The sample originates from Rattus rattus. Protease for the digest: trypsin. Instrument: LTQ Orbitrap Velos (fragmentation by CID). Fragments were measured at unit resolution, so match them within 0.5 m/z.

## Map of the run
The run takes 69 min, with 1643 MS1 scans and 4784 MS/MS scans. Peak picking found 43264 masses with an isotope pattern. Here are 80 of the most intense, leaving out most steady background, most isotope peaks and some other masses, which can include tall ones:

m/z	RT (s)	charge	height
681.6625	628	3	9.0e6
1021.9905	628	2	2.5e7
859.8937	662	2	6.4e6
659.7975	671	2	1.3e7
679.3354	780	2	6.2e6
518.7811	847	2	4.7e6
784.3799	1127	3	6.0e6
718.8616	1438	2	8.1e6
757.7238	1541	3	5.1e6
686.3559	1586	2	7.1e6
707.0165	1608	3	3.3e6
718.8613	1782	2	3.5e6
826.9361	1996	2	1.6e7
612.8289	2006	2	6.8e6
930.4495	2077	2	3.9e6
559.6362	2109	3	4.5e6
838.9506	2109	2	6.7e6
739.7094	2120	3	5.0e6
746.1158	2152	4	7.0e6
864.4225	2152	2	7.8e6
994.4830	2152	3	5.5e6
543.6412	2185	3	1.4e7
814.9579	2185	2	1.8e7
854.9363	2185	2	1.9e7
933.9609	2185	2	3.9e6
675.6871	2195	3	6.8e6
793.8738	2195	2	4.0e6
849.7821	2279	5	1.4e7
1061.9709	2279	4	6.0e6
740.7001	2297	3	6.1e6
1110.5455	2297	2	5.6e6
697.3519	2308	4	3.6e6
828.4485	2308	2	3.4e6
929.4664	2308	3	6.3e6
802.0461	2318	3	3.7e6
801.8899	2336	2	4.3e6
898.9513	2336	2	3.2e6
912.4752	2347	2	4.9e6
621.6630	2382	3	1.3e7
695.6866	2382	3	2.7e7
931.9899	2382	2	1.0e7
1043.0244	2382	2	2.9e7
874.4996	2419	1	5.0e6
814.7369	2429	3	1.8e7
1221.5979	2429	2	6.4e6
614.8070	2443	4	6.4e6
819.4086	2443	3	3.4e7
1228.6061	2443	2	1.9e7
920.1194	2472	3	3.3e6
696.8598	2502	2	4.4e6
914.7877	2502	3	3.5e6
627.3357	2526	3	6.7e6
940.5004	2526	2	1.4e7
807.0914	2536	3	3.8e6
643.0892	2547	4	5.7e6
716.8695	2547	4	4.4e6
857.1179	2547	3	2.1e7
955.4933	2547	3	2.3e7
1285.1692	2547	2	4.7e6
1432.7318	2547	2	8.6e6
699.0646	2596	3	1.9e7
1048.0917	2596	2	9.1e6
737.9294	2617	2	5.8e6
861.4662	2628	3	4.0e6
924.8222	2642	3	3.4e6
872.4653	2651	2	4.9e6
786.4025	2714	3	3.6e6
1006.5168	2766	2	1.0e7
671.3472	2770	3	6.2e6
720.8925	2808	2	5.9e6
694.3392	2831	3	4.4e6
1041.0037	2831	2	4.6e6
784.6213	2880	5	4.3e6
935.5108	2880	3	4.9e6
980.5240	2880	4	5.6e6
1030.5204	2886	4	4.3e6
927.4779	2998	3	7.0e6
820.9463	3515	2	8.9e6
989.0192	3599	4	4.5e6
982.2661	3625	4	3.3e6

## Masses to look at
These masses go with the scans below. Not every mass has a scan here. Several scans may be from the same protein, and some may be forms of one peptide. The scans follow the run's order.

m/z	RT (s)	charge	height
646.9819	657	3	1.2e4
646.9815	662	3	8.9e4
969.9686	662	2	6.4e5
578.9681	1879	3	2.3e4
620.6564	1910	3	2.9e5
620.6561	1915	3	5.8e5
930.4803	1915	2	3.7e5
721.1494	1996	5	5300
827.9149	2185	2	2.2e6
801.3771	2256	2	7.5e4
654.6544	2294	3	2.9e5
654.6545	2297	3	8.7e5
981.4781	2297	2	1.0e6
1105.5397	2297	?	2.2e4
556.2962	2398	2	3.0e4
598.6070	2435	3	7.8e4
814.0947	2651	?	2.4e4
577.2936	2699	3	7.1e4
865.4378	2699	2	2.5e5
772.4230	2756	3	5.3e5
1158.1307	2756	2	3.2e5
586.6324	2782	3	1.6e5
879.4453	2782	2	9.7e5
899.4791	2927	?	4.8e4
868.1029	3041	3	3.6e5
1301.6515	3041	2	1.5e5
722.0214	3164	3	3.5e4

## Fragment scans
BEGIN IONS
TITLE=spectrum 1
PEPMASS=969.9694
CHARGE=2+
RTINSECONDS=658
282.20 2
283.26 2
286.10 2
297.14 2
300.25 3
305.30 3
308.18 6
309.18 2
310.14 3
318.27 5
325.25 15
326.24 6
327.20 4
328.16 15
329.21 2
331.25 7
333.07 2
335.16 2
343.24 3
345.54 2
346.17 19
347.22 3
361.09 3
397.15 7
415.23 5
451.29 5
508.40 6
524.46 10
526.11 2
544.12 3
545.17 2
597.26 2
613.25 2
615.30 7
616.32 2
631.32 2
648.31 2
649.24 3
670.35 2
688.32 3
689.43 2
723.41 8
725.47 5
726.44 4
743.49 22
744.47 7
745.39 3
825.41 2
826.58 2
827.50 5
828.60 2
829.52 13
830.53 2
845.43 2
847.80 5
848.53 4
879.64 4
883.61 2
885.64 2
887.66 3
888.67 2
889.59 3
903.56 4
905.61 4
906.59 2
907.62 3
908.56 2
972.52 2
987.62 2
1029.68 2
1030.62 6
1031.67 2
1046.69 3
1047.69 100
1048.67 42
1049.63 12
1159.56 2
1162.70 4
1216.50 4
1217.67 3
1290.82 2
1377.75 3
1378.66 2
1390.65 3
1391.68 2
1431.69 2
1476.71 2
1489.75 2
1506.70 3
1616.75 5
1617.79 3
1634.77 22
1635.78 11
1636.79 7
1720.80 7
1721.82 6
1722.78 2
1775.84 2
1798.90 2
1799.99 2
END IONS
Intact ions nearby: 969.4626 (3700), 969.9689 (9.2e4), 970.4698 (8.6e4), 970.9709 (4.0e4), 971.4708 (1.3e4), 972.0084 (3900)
Candidate: (ac)-SDTSESGADPARSQGK(itraq8)
Probability correct: 99%
Alternative assignments: none found
Protein: Melanoma-associated antigen D1 (Maged2, A0A0G2K8U1, Rattus norvegicus)
Interpreted peaks: {"y7": 1047.69, "y7 isotope": 1048.67, "b3": 346.17, "b3-H2O": 328.16, "y4": 723.41, "y2": 508.40, "y7-NH3": 1030.62, "a3": 318.27, "y1": 451.29, "b4-H2O": 415.23, "b12": 1216.50, "y8": 1162.70, "y5": 879.64, "y15^2+": 905.61, "b5-H2O": 544.12, "b6": 649.24, "y12": 1506.70, "b12 isotope": 1217.67, "b7-H2O": 688.32, "y11": 1377.75, "y7-H2O": 1029.68, "b6-H2O": 631.32, "y7-NH3 isotope": 1031.67, "y10": 1290.82, "b14": 1431.69, "y12-NH3": 1489.75, "y11 isotope": 1378.66}

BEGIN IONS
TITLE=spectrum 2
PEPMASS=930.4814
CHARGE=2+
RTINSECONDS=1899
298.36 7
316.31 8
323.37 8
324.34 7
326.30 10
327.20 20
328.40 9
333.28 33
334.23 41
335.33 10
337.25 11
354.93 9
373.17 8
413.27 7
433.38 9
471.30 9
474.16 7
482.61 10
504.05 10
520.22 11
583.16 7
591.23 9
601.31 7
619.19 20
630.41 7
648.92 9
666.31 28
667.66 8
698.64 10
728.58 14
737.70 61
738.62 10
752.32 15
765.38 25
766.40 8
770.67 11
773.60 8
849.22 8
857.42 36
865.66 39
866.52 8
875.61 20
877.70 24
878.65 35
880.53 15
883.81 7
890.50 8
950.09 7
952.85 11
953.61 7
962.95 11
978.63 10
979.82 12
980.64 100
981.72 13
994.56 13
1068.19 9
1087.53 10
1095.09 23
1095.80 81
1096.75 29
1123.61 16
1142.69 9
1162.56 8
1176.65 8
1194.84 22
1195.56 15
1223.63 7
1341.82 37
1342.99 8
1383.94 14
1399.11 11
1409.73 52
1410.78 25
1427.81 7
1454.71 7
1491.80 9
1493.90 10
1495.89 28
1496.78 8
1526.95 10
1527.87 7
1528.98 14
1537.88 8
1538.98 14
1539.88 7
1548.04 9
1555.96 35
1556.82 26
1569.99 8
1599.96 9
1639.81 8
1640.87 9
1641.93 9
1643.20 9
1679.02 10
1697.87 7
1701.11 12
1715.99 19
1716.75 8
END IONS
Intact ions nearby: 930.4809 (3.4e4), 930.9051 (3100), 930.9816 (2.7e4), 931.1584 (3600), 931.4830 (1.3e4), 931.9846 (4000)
Candidate: (itraq8)-K(itraq8)QN(deam)DVFGEADQ
Probability correct: 90%
Alternative assignments: (itraq8)-K(itraq8)Q(deam)NDVFGEADQ - 10%
The peaks do not settle the modification site.
Protein: Rab GDP dissociation inhibitor alpha (Gdi1, P50398, Rattus norvegicus)
Interpreted peaks (best match): {"b3": 980.64, "b4": 1095.80, "b1": 737.70, "b2": 865.66, "b6": 1341.82, "b10^2+": 857.42, "y3": 333.28, "b4 isotope": 1096.75, "y6": 666.31, "y7": 765.38, "b5": 1194.84, "y10": 1123.61, "y8": 880.53, "b3 isotope": 981.72, "a3": 952.85, "b1 isotope": 738.62, "y3-NH3": 316.31, "b6 isotope": 1342.99, "b5-H2O": 1176.65, "y7 isotope": 766.40, "b2 isotope": 866.52}

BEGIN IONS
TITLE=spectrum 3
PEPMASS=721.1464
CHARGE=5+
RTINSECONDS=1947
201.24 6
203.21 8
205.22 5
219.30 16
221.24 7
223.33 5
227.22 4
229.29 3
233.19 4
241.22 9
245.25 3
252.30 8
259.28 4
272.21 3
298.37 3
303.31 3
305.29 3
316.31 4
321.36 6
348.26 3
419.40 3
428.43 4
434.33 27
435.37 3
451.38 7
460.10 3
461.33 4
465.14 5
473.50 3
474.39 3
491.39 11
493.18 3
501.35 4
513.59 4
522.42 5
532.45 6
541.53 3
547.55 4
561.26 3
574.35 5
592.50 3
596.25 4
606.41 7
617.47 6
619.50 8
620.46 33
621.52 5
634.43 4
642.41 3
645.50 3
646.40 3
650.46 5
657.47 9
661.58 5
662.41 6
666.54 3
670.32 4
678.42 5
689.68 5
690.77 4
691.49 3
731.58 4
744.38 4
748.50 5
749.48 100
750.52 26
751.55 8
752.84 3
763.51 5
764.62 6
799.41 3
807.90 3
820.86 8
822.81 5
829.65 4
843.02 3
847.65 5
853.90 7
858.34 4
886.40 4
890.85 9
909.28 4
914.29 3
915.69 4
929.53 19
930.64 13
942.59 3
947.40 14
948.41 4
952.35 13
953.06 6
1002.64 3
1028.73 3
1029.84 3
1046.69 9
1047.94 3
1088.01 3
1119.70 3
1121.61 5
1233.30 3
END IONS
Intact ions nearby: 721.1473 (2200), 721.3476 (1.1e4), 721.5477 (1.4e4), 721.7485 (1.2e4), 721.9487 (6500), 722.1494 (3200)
Candidate: none found

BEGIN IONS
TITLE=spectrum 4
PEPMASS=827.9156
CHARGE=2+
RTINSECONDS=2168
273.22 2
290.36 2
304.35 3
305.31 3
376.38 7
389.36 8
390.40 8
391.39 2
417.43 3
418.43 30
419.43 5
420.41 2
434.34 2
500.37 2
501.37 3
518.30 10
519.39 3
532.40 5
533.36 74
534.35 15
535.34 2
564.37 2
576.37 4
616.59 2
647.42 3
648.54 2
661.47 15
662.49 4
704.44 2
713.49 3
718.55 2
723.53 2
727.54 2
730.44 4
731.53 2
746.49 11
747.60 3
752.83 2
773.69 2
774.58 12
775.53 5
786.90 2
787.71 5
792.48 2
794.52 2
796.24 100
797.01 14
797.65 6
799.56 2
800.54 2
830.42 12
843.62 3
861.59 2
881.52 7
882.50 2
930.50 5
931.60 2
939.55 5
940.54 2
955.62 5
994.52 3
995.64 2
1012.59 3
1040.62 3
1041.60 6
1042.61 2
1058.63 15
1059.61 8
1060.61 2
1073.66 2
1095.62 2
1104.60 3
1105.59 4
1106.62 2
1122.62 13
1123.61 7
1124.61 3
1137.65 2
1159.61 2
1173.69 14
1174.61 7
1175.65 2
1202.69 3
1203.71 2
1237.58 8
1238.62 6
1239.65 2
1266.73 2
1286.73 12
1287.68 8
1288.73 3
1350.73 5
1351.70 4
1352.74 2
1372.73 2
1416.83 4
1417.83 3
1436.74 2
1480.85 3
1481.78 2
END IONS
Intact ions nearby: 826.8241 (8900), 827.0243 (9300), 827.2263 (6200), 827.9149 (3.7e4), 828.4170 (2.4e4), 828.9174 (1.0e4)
Candidate: (itraq8)-IDQISM(ox)EEVDR
Probability correct: 99%
Alternative assignments: none found
Protein: Developmentally-regulated GTP-binding protein 2 (Drg2, A6HF46, Rattus norvegicus)
Interpreted peaks: {"b2": 533.36, "b1": 418.43, "b2 isotope": 534.35, "b3": 661.47, "y9": 1122.62, "b4": 774.58, "a4": 746.49, "y4": 518.30, "y10": 1237.58, "y3": 389.36, "y7": 881.52, "y9 isotope": 1123.61, "y10 isotope": 1238.62, "b1 isotope": 419.43, "b4 isotope": 775.53, "b3 isotope": 662.49, "y9-NH3": 1105.59, "y8": 994.52, "y4 isotope": 519.39, "y4-NH3": 501.37, "b10": 1480.85, "y5": 647.42, "b5-H2O": 843.62, "y9-H2O": 1104.60, "y7 isotope": 882.50, "y2": 290.36, "y2-NH3": 273.22, "y6": 794.52, "b10 isotope": 1481.78, "b5": 861.59, "y9-NH3 isotope": 1106.62, "b7": 1137.65, "b8": 1266.73, "y8 isotope": 995.64}

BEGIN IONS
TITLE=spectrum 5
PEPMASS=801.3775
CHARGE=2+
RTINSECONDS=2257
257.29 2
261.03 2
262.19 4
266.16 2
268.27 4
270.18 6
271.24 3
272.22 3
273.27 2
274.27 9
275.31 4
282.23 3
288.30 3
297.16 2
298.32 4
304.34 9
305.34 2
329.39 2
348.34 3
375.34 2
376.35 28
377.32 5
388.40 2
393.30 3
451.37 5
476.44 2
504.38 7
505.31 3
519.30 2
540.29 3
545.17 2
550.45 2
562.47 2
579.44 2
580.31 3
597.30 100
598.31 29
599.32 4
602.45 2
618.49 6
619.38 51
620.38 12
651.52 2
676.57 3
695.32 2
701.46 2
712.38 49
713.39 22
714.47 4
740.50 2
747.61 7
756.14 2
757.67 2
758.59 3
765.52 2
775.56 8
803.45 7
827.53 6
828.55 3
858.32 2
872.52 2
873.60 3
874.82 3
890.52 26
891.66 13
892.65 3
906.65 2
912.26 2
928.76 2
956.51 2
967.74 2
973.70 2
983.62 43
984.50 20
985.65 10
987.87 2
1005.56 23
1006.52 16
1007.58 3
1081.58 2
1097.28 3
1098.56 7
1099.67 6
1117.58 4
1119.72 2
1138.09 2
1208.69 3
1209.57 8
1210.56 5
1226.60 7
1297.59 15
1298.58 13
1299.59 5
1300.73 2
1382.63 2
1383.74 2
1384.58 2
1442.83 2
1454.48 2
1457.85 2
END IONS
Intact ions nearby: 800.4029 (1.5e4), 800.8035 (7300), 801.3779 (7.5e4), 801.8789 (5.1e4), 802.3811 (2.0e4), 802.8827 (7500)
Candidate: (itraq8)-AQDGVDDGFW(diox)R
Probability correct: 90%
Alternative assignments: none found
Protein: F-BAR and double SH3 domains protein 1 (Fchsd1, A6J3E2, Rattus norvegicus)
Interpreted peaks: {"y4": 597.30, "b3": 619.38, "y5": 712.38, "y8": 983.62, "y4 isotope": 598.31, "b1": 376.35, "b6": 890.52, "b7": 1005.56, "y5 isotope": 713.39, "y8 isotope": 984.50, "b7 isotope": 1006.52, "b6 isotope": 891.66, "b3 isotope": 620.38, "b9 or y10-NH3": 1209.57, "b5": 775.56, "y10": 1226.60, "b2": 504.38, "y9": 1098.56, "y6": 827.53, "b1 isotope": 377.32, "y4-NH3": 580.31, "y2": 393.30, "y3": 540.29, "b4": 676.57, "b6-NH3": 873.60, "y6 isotope": 828.55, "a1": 348.34, "b2 isotope": 505.31, "b6-H2O": 872.52, "y5-NH3": 695.32, "a2": 476.44, "y9-NH3": 1081.58, "y2-H2O": 375.34, "y4-H2O": 579.44}

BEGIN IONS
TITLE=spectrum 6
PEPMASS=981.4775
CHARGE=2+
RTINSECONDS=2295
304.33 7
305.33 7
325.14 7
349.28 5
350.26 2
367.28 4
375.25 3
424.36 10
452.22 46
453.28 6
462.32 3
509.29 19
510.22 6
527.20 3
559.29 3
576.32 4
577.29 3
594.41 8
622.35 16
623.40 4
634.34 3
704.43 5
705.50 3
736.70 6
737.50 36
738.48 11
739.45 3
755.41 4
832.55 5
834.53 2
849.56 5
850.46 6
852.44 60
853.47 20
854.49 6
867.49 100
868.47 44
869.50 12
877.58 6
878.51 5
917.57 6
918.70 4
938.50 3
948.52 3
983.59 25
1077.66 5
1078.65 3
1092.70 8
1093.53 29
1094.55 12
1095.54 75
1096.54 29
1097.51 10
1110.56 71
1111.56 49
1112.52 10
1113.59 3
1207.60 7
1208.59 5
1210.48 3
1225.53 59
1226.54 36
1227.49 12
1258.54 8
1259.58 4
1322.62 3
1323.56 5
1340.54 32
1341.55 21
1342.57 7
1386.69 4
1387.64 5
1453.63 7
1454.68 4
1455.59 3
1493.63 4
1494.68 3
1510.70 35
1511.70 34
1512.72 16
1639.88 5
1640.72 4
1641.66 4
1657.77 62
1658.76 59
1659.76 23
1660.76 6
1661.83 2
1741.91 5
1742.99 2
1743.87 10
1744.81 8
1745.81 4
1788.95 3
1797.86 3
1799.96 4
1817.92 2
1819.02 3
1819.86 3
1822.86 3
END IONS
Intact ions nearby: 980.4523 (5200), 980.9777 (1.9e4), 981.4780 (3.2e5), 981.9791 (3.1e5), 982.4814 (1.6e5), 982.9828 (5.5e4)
Candidate: (itraq8)-FGIDDQDYQNSVTR
Probability correct: 99%
Alternative assignments: none found
Protein: Phosphatidylinositol 5-phosphate 4-kinase type-2 beta (Pip4k2b, O88377, Rattus norvegicus)
Interpreted peaks: {"y7": 867.49, "b7": 1095.54, "y9": 1110.56, "b5": 852.44, "y10": 1225.53, "y9 isotope": 1111.56, "b1": 452.22, "y7 isotope": 868.47, "b4": 737.50, "y10 isotope": 1226.54, "y13": 1510.70, "y13 isotope": 1511.70, "y11": 1340.54, "b7 isotope": 1096.54, "y9-NH3": 1093.53, "y11 isotope": 1341.55, "b5 isotope": 853.47, "b2": 509.29, "b3": 622.35, "y9-NH3 isotope": 1094.55, "b4 isotope": 738.48, "a1": 424.36, "a3": 594.41, "b8": 1258.54, "y10-H2O": 1207.60, "y12": 1453.63, "b1 isotope": 453.28, "y7-NH3": 850.46, "b2 isotope": 510.22, "b7-H2O": 1077.66, "y6": 704.43, "y11-NH3": 1323.56, "y13-NH3": 1493.63, "y12 isotope": 1454.68, "y5": 576.32, "b3 isotope": 623.40, "b8 isotope": 1259.58, "b9": 1386.69, "y3": 375.25, "y13-NH3 isotope": 1494.68, "b7-H2O isotope": 1078.65, "y11-H2O": 1322.62, "y4": 462.32, "y6 isotope": 705.50, "y5-NH3": 559.29, "b5-H2O": 834.53}

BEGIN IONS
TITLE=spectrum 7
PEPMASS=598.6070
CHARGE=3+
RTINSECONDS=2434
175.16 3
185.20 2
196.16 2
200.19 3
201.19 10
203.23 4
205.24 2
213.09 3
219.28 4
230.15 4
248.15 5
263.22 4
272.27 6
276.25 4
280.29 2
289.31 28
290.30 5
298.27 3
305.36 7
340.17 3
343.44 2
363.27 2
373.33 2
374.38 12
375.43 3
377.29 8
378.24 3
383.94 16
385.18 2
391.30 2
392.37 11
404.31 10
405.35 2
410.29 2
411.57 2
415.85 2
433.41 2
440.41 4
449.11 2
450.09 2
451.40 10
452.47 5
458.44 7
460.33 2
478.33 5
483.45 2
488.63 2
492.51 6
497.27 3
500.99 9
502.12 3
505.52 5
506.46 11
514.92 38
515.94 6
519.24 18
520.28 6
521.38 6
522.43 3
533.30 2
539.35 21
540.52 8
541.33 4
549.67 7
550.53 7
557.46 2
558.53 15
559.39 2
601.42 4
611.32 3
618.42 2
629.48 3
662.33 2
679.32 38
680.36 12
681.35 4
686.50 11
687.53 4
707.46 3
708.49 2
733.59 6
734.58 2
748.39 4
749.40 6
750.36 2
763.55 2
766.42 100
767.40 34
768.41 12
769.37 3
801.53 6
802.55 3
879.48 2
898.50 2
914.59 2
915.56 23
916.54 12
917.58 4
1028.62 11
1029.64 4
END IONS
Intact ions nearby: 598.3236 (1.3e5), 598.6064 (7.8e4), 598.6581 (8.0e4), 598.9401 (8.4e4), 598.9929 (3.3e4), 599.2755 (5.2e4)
Candidate: (itraq8)-SFFDNISC(cam)DDNR
Probability correct: 99%
Alternative assignments: none found
Protein: LSM14A mRNA processing body assembly factor (Lsm14a, A0A0G2JUK2, Rattus norvegicus)
Interpreted peaks: {"y6": 766.42, "b6^2+": 514.92, "y5": 679.32, "y6 isotope": 767.40, "y2": 289.31, "b5": 915.56, "b2": 539.35, "y4": 519.24, "y6^2+": 383.94, "b7^2+": 558.53, "y5 isotope": 680.36, "b5 isotope": 916.54, "b1": 392.37, "b3": 686.50, "b6": 1028.62, "y3": 404.31, "b2 isotope": 540.52, "b2-H2O": 521.38, "b4": 801.53, "y2-NH3": 272.27, "y4 isotope": 520.28, "y7^2+": 440.41, "b6 isotope": 1029.64, "b3 isotope": 687.53, "b4 isotope": 802.55, "y8^2+": 497.27, "y1": 175.16, "y5-NH3": 662.33, "y3 isotope": 405.35, "y7": 879.48}

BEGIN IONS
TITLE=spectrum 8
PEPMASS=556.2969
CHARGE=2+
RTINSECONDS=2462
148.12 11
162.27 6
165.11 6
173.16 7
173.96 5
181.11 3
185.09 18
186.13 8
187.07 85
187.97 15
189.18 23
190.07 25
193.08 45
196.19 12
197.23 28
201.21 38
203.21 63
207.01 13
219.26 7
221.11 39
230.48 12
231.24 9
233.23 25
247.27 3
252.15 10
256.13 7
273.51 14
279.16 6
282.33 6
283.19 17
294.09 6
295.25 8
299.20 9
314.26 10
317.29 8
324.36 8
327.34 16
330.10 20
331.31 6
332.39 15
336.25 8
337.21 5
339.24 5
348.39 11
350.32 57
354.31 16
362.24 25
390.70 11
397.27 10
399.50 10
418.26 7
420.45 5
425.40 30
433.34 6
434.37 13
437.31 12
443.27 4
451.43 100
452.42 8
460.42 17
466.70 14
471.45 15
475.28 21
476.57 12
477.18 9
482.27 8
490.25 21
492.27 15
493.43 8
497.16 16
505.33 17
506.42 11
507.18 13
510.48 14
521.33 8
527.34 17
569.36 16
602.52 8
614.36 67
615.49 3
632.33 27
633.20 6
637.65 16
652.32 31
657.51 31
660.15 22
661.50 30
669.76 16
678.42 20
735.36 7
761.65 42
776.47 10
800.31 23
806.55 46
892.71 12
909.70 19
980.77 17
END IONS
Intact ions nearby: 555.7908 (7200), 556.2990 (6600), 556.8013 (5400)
Candidate: unknown

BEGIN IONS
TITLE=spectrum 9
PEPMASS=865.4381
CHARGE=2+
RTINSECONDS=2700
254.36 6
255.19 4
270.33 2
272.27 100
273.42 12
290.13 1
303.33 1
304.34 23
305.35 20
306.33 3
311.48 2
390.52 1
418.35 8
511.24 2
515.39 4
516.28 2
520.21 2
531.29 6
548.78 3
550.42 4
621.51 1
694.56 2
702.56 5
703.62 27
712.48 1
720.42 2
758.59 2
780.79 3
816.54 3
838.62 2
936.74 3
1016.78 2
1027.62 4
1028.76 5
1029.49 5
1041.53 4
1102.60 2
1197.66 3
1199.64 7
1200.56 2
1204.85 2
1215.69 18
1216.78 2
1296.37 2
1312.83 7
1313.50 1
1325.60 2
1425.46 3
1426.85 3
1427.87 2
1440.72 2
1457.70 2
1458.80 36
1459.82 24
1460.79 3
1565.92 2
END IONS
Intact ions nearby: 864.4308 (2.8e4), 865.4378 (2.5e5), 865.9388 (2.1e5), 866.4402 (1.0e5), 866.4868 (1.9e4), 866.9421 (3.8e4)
Candidate: (itraq8)-IIGDYFSDQDPR
Probability correct: 90%
Alternative assignments: none found
Protein: Integrator complex subunit 4 (Ints4, A0ABK0LSN0, Rattus norvegicus)
Interpreted peaks: {"y2": 272.27, "b10": 1458.80, "b4": 703.62, "b10 isotope": 1459.82, "b8": 1215.69, "b1": 418.35, "y11": 1312.83, "y10": 1199.64, "y2-H2O": 254.36, "y8": 1027.62, "y4": 515.39, "b8-H2O": 1197.66, "b8 isotope": 1216.78, "a5": 838.62, "y10 isotope": 1200.56}

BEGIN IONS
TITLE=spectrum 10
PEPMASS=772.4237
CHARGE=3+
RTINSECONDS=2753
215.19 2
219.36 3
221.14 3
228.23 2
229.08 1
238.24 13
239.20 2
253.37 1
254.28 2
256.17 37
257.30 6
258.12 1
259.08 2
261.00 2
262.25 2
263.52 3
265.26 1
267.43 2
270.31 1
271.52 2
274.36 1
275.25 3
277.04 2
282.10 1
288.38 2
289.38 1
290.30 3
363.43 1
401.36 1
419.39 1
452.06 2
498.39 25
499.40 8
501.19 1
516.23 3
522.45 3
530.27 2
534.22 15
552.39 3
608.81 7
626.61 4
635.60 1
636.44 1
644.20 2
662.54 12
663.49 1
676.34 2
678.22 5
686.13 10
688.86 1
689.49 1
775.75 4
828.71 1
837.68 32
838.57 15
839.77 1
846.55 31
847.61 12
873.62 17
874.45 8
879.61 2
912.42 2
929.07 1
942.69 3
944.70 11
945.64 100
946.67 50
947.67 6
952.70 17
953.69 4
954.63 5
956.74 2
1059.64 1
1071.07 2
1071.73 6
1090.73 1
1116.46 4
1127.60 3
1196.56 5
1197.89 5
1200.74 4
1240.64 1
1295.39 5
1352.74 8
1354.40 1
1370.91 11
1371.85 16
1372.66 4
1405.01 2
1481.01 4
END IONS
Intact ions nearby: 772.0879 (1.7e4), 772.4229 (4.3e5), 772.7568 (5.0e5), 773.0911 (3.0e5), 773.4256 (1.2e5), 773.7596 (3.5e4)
Candidate: (itraq8)-DLELAVPGTYDPNQPIIR
Probability correct: 99%
Alternative assignments: none found
Protein: Serine/threonine-protein kinase mTOR (Mtor, P42346, Rattus norvegicus)
Interpreted peaks: {"b6": 945.64, "b6 isotope": 946.67, "y7": 837.68, "b5": 846.55, "y4": 498.39, "y8": 952.70, "y7 isotope": 838.57, "b3": 662.54, "b5 isotope": 847.61, "y12": 1370.91, "y12^2+": 686.13, "y4 isotope": 499.40, "b9": 1200.74, "y8 isotope": 953.69, "y5": 626.61, "b3 isotope": 663.49}

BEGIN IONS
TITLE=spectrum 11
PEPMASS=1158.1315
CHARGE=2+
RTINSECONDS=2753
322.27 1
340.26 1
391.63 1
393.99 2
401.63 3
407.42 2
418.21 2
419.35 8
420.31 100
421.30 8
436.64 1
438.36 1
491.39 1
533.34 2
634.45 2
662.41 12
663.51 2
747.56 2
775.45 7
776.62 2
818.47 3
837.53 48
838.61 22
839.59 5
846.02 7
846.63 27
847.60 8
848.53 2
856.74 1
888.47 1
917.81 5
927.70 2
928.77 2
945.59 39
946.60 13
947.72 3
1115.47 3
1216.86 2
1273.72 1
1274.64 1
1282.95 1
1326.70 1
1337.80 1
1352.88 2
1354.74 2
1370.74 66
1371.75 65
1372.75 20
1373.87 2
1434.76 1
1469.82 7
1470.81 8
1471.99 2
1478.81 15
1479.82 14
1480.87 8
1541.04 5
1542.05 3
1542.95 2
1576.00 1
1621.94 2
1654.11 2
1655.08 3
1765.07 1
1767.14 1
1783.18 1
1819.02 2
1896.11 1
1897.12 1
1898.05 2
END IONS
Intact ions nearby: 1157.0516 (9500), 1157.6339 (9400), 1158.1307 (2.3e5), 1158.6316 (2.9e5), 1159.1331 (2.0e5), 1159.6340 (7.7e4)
The same neutral mass as scan 10, in a different charge state and at about the same time. Shared peaks include that scan's b3, b5, b6, y7 and y12.
Candidate: (itraq8)-DLELAVPGTYDPNQPIIR
Probability correct: 99%
Alternative assignments: none found
Protein: Serine/threonine-protein kinase mTOR (Mtor, P42346, Rattus norvegicus)
Interpreted peaks: {"b1": 420.31, "y12": 1370.74, "y12 isotope": 1371.75, "y7": 837.53, "b6": 945.59, "b5": 846.63, "y7 isotope": 838.61, "b11": 1478.81, "b11 isotope": 1479.82, "b6 isotope": 946.60, "b3": 662.41, "b1 isotope": 421.30, "b5 isotope": 847.60, "y13 isotope": 1470.81, "y13": 1469.82, "b4": 775.45, "y14": 1541.04, "y14 isotope": 1542.05, "b3 isotope": 663.51, "b4 isotope": 776.62, "a4": 747.56, "a3": 634.45, "y12-H2O": 1352.88}

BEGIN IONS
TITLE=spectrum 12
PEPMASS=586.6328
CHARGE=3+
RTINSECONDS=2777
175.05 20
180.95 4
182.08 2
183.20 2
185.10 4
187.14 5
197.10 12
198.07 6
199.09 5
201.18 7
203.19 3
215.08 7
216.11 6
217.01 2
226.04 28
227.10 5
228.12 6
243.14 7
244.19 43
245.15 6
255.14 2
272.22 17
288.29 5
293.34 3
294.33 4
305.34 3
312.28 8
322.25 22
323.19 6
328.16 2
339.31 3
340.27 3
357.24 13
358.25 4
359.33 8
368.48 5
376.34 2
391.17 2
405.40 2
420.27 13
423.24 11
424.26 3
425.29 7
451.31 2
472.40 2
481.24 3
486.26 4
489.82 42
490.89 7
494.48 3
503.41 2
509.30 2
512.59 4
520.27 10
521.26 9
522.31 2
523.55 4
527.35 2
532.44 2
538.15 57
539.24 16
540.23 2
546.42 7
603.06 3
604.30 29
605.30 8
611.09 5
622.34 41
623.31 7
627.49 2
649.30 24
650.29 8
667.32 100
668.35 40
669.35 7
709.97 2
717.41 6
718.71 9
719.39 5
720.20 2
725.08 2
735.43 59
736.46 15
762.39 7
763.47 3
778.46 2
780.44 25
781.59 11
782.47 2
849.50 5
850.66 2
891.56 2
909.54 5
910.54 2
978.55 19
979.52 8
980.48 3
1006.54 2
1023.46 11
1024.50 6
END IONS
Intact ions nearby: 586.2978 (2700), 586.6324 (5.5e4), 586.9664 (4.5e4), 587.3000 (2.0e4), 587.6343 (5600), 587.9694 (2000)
Candidate: (itraq8)-DTTINEIEDTFR
Probability correct: 99%
Alternative assignments: none found
Protein: V-type proton ATPase subunit F (Atp6v1f, P50408, Rattus norvegicus)
Interpreted peaks: {"y5": 667.32, "b4": 735.43, "y4": 538.15, "b6^2+": 489.82, "b3": 622.34, "b3-H2O": 604.30, "y6": 780.44, "y5-H2O": 649.30, "y2": 322.25, "y1": 175.05, "b6": 978.55, "y4 isotope": 539.24, "b4 isotope": 736.46, "b1": 420.27, "y8": 1023.46, "y3": 423.24, "y6 isotope": 781.59, "y4-H2O": 520.27, "b10^2+": 718.71, "b3-H2O isotope": 605.30, "b6 isotope": 979.52, "b3 isotope": 623.31, "b4-H2O": 717.41, "y8 isotope": 1024.50, "b5": 849.50, "y3 isotope": 424.26, "b5 isotope": 850.66}

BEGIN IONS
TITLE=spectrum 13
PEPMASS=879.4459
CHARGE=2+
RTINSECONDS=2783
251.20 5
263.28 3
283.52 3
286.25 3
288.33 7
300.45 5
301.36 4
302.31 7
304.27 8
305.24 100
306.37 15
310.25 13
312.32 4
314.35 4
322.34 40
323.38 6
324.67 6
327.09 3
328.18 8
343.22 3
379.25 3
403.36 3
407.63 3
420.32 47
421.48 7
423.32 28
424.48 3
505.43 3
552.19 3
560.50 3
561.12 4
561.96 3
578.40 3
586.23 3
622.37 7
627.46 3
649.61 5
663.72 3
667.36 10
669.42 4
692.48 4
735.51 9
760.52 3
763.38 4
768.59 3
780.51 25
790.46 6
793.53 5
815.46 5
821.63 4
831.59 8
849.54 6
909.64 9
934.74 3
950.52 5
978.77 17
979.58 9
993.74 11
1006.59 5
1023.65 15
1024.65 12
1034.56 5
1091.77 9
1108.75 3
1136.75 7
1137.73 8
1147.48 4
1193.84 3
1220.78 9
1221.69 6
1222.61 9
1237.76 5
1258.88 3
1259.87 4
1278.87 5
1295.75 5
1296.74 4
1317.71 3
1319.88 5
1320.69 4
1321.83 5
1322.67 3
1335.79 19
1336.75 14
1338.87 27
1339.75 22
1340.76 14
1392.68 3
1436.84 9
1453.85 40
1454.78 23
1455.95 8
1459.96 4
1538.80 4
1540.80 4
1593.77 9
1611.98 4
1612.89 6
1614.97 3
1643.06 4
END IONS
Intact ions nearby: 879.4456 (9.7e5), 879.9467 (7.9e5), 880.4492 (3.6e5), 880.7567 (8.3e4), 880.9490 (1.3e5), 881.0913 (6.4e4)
The same neutral mass as scan 12, at another charge and at about the same time. Shared peaks include that scan's b4, b5, b6, y2, y3, y5, y6 and y8.
Candidate: (itraq8)-DTTINEIEDTFR
Probability correct: 99%
Alternative assignments: none found
Protein: V-type proton ATPase subunit F (Atp6v1f, P50408, Rattus norvegicus)
Interpreted peaks: {"y2-NH3": 305.24, "b1": 420.32, "y2": 322.34, "y3": 423.32, "y11": 1338.87, "y6": 780.51, "y11 isotope": 1339.75, "b9": 1335.79, "b6": 978.77, "y8": 1023.65, "b9 isotope": 1336.75, "y8 isotope": 1024.65, "y5": 667.36, "b10": 1436.84, "y7": 909.64, "b4": 735.51, "b6 isotope": 979.58, "b7": 1091.77, "b8": 1220.78, "y2-H2O": 304.27, "b5-H2O": 831.59, "b3": 622.37, "b1 isotope": 421.48, "y9": 1136.75, "b5": 849.54, "b8 isotope": 1221.69, "y10": 1237.76, "y11-NH3": 1321.83, "y8-NH3": 1006.59, "a5": 821.63, "y11-NH3 isotope": 1322.67, "b9-H2O": 1317.71, "y3 isotope": 424.48}

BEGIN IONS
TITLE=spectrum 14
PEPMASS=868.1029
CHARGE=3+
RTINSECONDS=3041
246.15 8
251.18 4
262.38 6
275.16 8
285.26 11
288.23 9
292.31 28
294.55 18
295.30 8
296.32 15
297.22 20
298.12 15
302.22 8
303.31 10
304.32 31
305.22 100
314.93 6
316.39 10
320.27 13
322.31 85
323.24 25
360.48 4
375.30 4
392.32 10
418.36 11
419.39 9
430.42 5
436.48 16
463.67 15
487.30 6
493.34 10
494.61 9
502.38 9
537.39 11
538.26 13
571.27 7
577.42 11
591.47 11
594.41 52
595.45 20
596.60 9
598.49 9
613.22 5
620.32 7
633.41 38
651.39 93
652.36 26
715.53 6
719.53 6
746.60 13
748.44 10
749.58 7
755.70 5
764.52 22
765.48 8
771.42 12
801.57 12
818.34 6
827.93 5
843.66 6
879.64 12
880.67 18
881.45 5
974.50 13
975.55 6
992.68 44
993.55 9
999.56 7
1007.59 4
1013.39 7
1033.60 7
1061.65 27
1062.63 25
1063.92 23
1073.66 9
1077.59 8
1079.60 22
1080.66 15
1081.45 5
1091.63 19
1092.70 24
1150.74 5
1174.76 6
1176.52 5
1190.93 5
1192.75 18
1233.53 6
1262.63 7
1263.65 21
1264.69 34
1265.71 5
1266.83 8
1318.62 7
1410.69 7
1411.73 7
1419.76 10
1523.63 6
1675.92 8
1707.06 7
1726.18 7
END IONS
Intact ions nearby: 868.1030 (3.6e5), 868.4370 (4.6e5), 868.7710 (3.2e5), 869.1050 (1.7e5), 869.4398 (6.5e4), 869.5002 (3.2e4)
Candidate: (itraq8)-STPEGSEVGDFLSLDLGGTNFR
Probability correct: 99%
Alternative assignments: none found
Protein: Hexokinase-4 (Gck, P17712, Rattus norvegicus)
Interpreted peaks: {"y2-NH3": 305.22, "y6": 651.39, "y2": 322.31, "y5": 594.41, "y9 or b7": 992.68, "y6-H2O": 633.41, "y2-H2O": 304.32, "y10-H2O": 1061.65, "y6 isotope": 652.36, "y7": 764.52, "y10": 1079.60, "b10": 1263.65, "y5 isotope": 595.45, "b8": 1091.63, "y11": 1192.75, "y3": 436.48, "y10 isotope": 1080.66, "y7-H2O": 746.60, "y8": 879.64, "y3-H2O": 418.36, "y4": 537.39, "y5-NH3": 577.42, "b1": 392.32, "b2": 493.34, "b8-H2O": 1073.66, "y7 isotope": 765.48, "b11 isotope": 1411.73, "b18^2+": 1033.60, "b11": 1410.69, "y11-H2O": 1174.76, "b4": 719.53}

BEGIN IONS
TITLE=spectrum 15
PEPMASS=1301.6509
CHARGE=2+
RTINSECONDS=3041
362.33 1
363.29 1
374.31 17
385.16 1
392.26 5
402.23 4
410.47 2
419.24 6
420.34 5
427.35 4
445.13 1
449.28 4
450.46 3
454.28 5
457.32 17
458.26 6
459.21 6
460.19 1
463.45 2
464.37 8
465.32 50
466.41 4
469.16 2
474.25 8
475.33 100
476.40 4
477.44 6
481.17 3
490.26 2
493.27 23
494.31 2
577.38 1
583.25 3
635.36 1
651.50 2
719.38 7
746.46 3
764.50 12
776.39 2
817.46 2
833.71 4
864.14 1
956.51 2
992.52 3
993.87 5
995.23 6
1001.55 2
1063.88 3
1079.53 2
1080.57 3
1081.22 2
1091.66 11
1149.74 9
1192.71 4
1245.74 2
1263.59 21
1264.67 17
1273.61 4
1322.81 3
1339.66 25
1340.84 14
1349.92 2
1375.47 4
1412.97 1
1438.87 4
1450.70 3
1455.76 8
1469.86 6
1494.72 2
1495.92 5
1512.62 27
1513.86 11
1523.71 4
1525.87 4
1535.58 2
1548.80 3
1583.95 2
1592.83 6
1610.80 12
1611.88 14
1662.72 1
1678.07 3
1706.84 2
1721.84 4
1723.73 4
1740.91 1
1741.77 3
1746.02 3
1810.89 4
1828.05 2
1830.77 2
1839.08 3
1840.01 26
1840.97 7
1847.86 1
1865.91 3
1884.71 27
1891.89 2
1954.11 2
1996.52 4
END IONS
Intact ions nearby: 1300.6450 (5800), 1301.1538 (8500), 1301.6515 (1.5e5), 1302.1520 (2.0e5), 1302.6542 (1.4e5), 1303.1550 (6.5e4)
Same neutral mass as scan 14, in a different charge state and at about the same time. Recurring here: that scan's b1, b2, b4, b8, b10, y7, y10 and y11.
Candidate: (itraq8)-STPEGSEVGDFLSLDLGGTNFR
Probability correct: 99%
Alternative assignments: none found
Protein: Hexokinase-4 (Gck, P17712, Rattus norvegicus)
Interpreted peaks: {"b2-H2O": 475.33, "a2": 465.32, "y12": 1339.66, "b2": 493.27, "b10": 1263.59, "b10 isotope": 1264.67, "y12 isotope": 1340.84, "y7": 764.50, "y15 or b13": 1610.80, "b8": 1091.66, "b4": 719.38, "y3-NH3": 419.24, "b1": 392.26, "y11": 1192.71, "b12": 1523.71, "b14": 1723.73, "y16-H2O": 1721.84, "a15": 1810.89, "b2-H2O isotope": 476.40, "y18-H2O": 1865.91, "y7-H2O": 746.46, "y10": 1079.53, "b5": 776.39, "y14-NH3": 1494.72, "b2 isotope": 494.31}

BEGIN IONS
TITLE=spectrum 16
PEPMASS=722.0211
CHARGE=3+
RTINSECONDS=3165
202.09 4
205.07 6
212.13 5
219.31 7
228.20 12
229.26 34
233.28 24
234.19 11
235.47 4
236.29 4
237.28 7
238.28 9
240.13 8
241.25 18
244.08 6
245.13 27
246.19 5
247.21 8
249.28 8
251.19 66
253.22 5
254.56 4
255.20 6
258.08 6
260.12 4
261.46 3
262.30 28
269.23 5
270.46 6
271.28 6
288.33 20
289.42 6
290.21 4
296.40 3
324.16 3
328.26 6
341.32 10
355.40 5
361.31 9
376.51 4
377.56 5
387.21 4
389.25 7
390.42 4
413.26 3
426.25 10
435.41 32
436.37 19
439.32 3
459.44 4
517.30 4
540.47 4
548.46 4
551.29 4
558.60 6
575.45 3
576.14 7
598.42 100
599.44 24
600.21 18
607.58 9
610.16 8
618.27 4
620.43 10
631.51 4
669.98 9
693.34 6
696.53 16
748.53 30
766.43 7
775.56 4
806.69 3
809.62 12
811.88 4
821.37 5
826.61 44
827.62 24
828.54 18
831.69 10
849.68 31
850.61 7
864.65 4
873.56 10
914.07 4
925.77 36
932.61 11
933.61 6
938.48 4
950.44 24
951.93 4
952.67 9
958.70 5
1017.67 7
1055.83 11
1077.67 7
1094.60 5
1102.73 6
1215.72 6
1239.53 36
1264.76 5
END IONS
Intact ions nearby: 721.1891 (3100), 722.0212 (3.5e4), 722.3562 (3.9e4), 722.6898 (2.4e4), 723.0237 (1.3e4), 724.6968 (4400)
Candidate: (itraq8)-ADEQTTC(cam)EVLDYFLR
Probability correct: 99%
Alternative assignments: none found
Protein: Integrator complex subunit 1 (Ints1, F1M8D7, Rattus norvegicus)
Interpreted peaks: {"y4": 598.42, "y6": 826.61, "b8": 1239.53, "y7": 925.77, "y3": 435.41, "b5": 849.68, "b4": 748.53, "y6 isotope": 827.62, "y4 isotope": 599.44, "y2": 288.33, "y5-NH3": 696.53, "y6-NH3": 809.62, "b6-H2O": 932.61, "b3 or b8^2+": 620.43, "b9^2+": 669.98, "b5 isotope": 850.61, "y2-NH3": 271.28, "b1": 376.51}

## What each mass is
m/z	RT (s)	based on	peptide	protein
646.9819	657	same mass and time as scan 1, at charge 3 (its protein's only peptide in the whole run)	(ac)-SDTSESGADPARSQGK(itraq8)	Maged2 (rests on one peptide)
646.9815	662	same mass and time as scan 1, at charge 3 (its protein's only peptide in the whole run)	(ac)-SDTSESGADPARSQGK(itraq8)	Maged2 (rests on one peptide)
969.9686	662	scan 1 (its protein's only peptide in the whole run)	(ac)-SDTSESGADPARSQGK(itraq8)	Maged2 (rests on one peptide)
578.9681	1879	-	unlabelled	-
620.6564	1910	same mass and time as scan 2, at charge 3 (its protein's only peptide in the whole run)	(itraq8)-K(itraq8)QN(deam)DVFGEADQ (site uncertain)	Gdi1 (rests on one peptide)
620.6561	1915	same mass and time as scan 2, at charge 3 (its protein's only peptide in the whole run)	(itraq8)-K(itraq8)QN(deam)DVFGEADQ (site uncertain)	Gdi1 (rests on one peptide)
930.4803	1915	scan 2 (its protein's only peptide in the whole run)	(itraq8)-K(itraq8)QN(deam)DVFGEADQ (site uncertain)	Gdi1 (rests on one peptide)
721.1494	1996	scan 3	unlabelled	-
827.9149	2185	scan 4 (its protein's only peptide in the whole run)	(itraq8)-IDQISM(ox)EEVDR	Drg2 (rests on one peptide)
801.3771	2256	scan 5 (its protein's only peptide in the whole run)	(itraq8)-AQDGVDDGFW(diox)R	Fchsd1 (rests on one peptide)
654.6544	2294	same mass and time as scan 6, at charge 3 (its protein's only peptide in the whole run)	(itraq8)-FGIDDQDYQNSVTR	Pip4k2b (rests on one peptide)
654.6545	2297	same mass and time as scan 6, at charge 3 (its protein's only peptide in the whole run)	(itraq8)-FGIDDQDYQNSVTR	Pip4k2b (rests on one peptide)
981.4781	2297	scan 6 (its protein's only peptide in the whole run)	(itraq8)-FGIDDQDYQNSVTR	Pip4k2b (rests on one peptide)
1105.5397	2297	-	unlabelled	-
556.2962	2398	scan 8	unlabelled	-
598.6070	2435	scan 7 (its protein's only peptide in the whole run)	(itraq8)-SFFDNISC(cam)DDNR	Lsm14a (rests on one peptide)
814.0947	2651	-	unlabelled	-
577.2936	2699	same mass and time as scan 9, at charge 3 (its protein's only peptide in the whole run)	(itraq8)-IIGDYFSDQDPR	Ints4 (rests on one peptide)
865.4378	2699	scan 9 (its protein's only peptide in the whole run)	(itraq8)-IIGDYFSDQDPR	Ints4 (rests on one peptide)
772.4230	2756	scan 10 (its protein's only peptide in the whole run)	(itraq8)-DLELAVPGTYDPNQPIIR	Mtor (rests on one peptide)
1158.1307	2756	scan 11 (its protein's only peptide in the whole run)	(itraq8)-DLELAVPGTYDPNQPIIR	Mtor (rests on one peptide)
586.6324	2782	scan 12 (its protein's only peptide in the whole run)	(itraq8)-DTTINEIEDTFR	Atp6v1f (rests on one peptide)
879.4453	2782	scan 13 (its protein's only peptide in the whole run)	(itraq8)-DTTINEIEDTFR	Atp6v1f (rests on one peptide)
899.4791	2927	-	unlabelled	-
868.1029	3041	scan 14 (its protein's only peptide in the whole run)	(itraq8)-STPEGSEVGDFLSLDLGGTNFR	Gck (rests on one peptide)
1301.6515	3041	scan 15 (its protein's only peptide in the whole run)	(itraq8)-STPEGSEVGDFLSLDLGGTNFR	Gck (rests on one peptide)
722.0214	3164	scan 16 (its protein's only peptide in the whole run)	(itraq8)-ADEQTTC(cam)EVLDYFLR	Ints1 (rests on one peptide)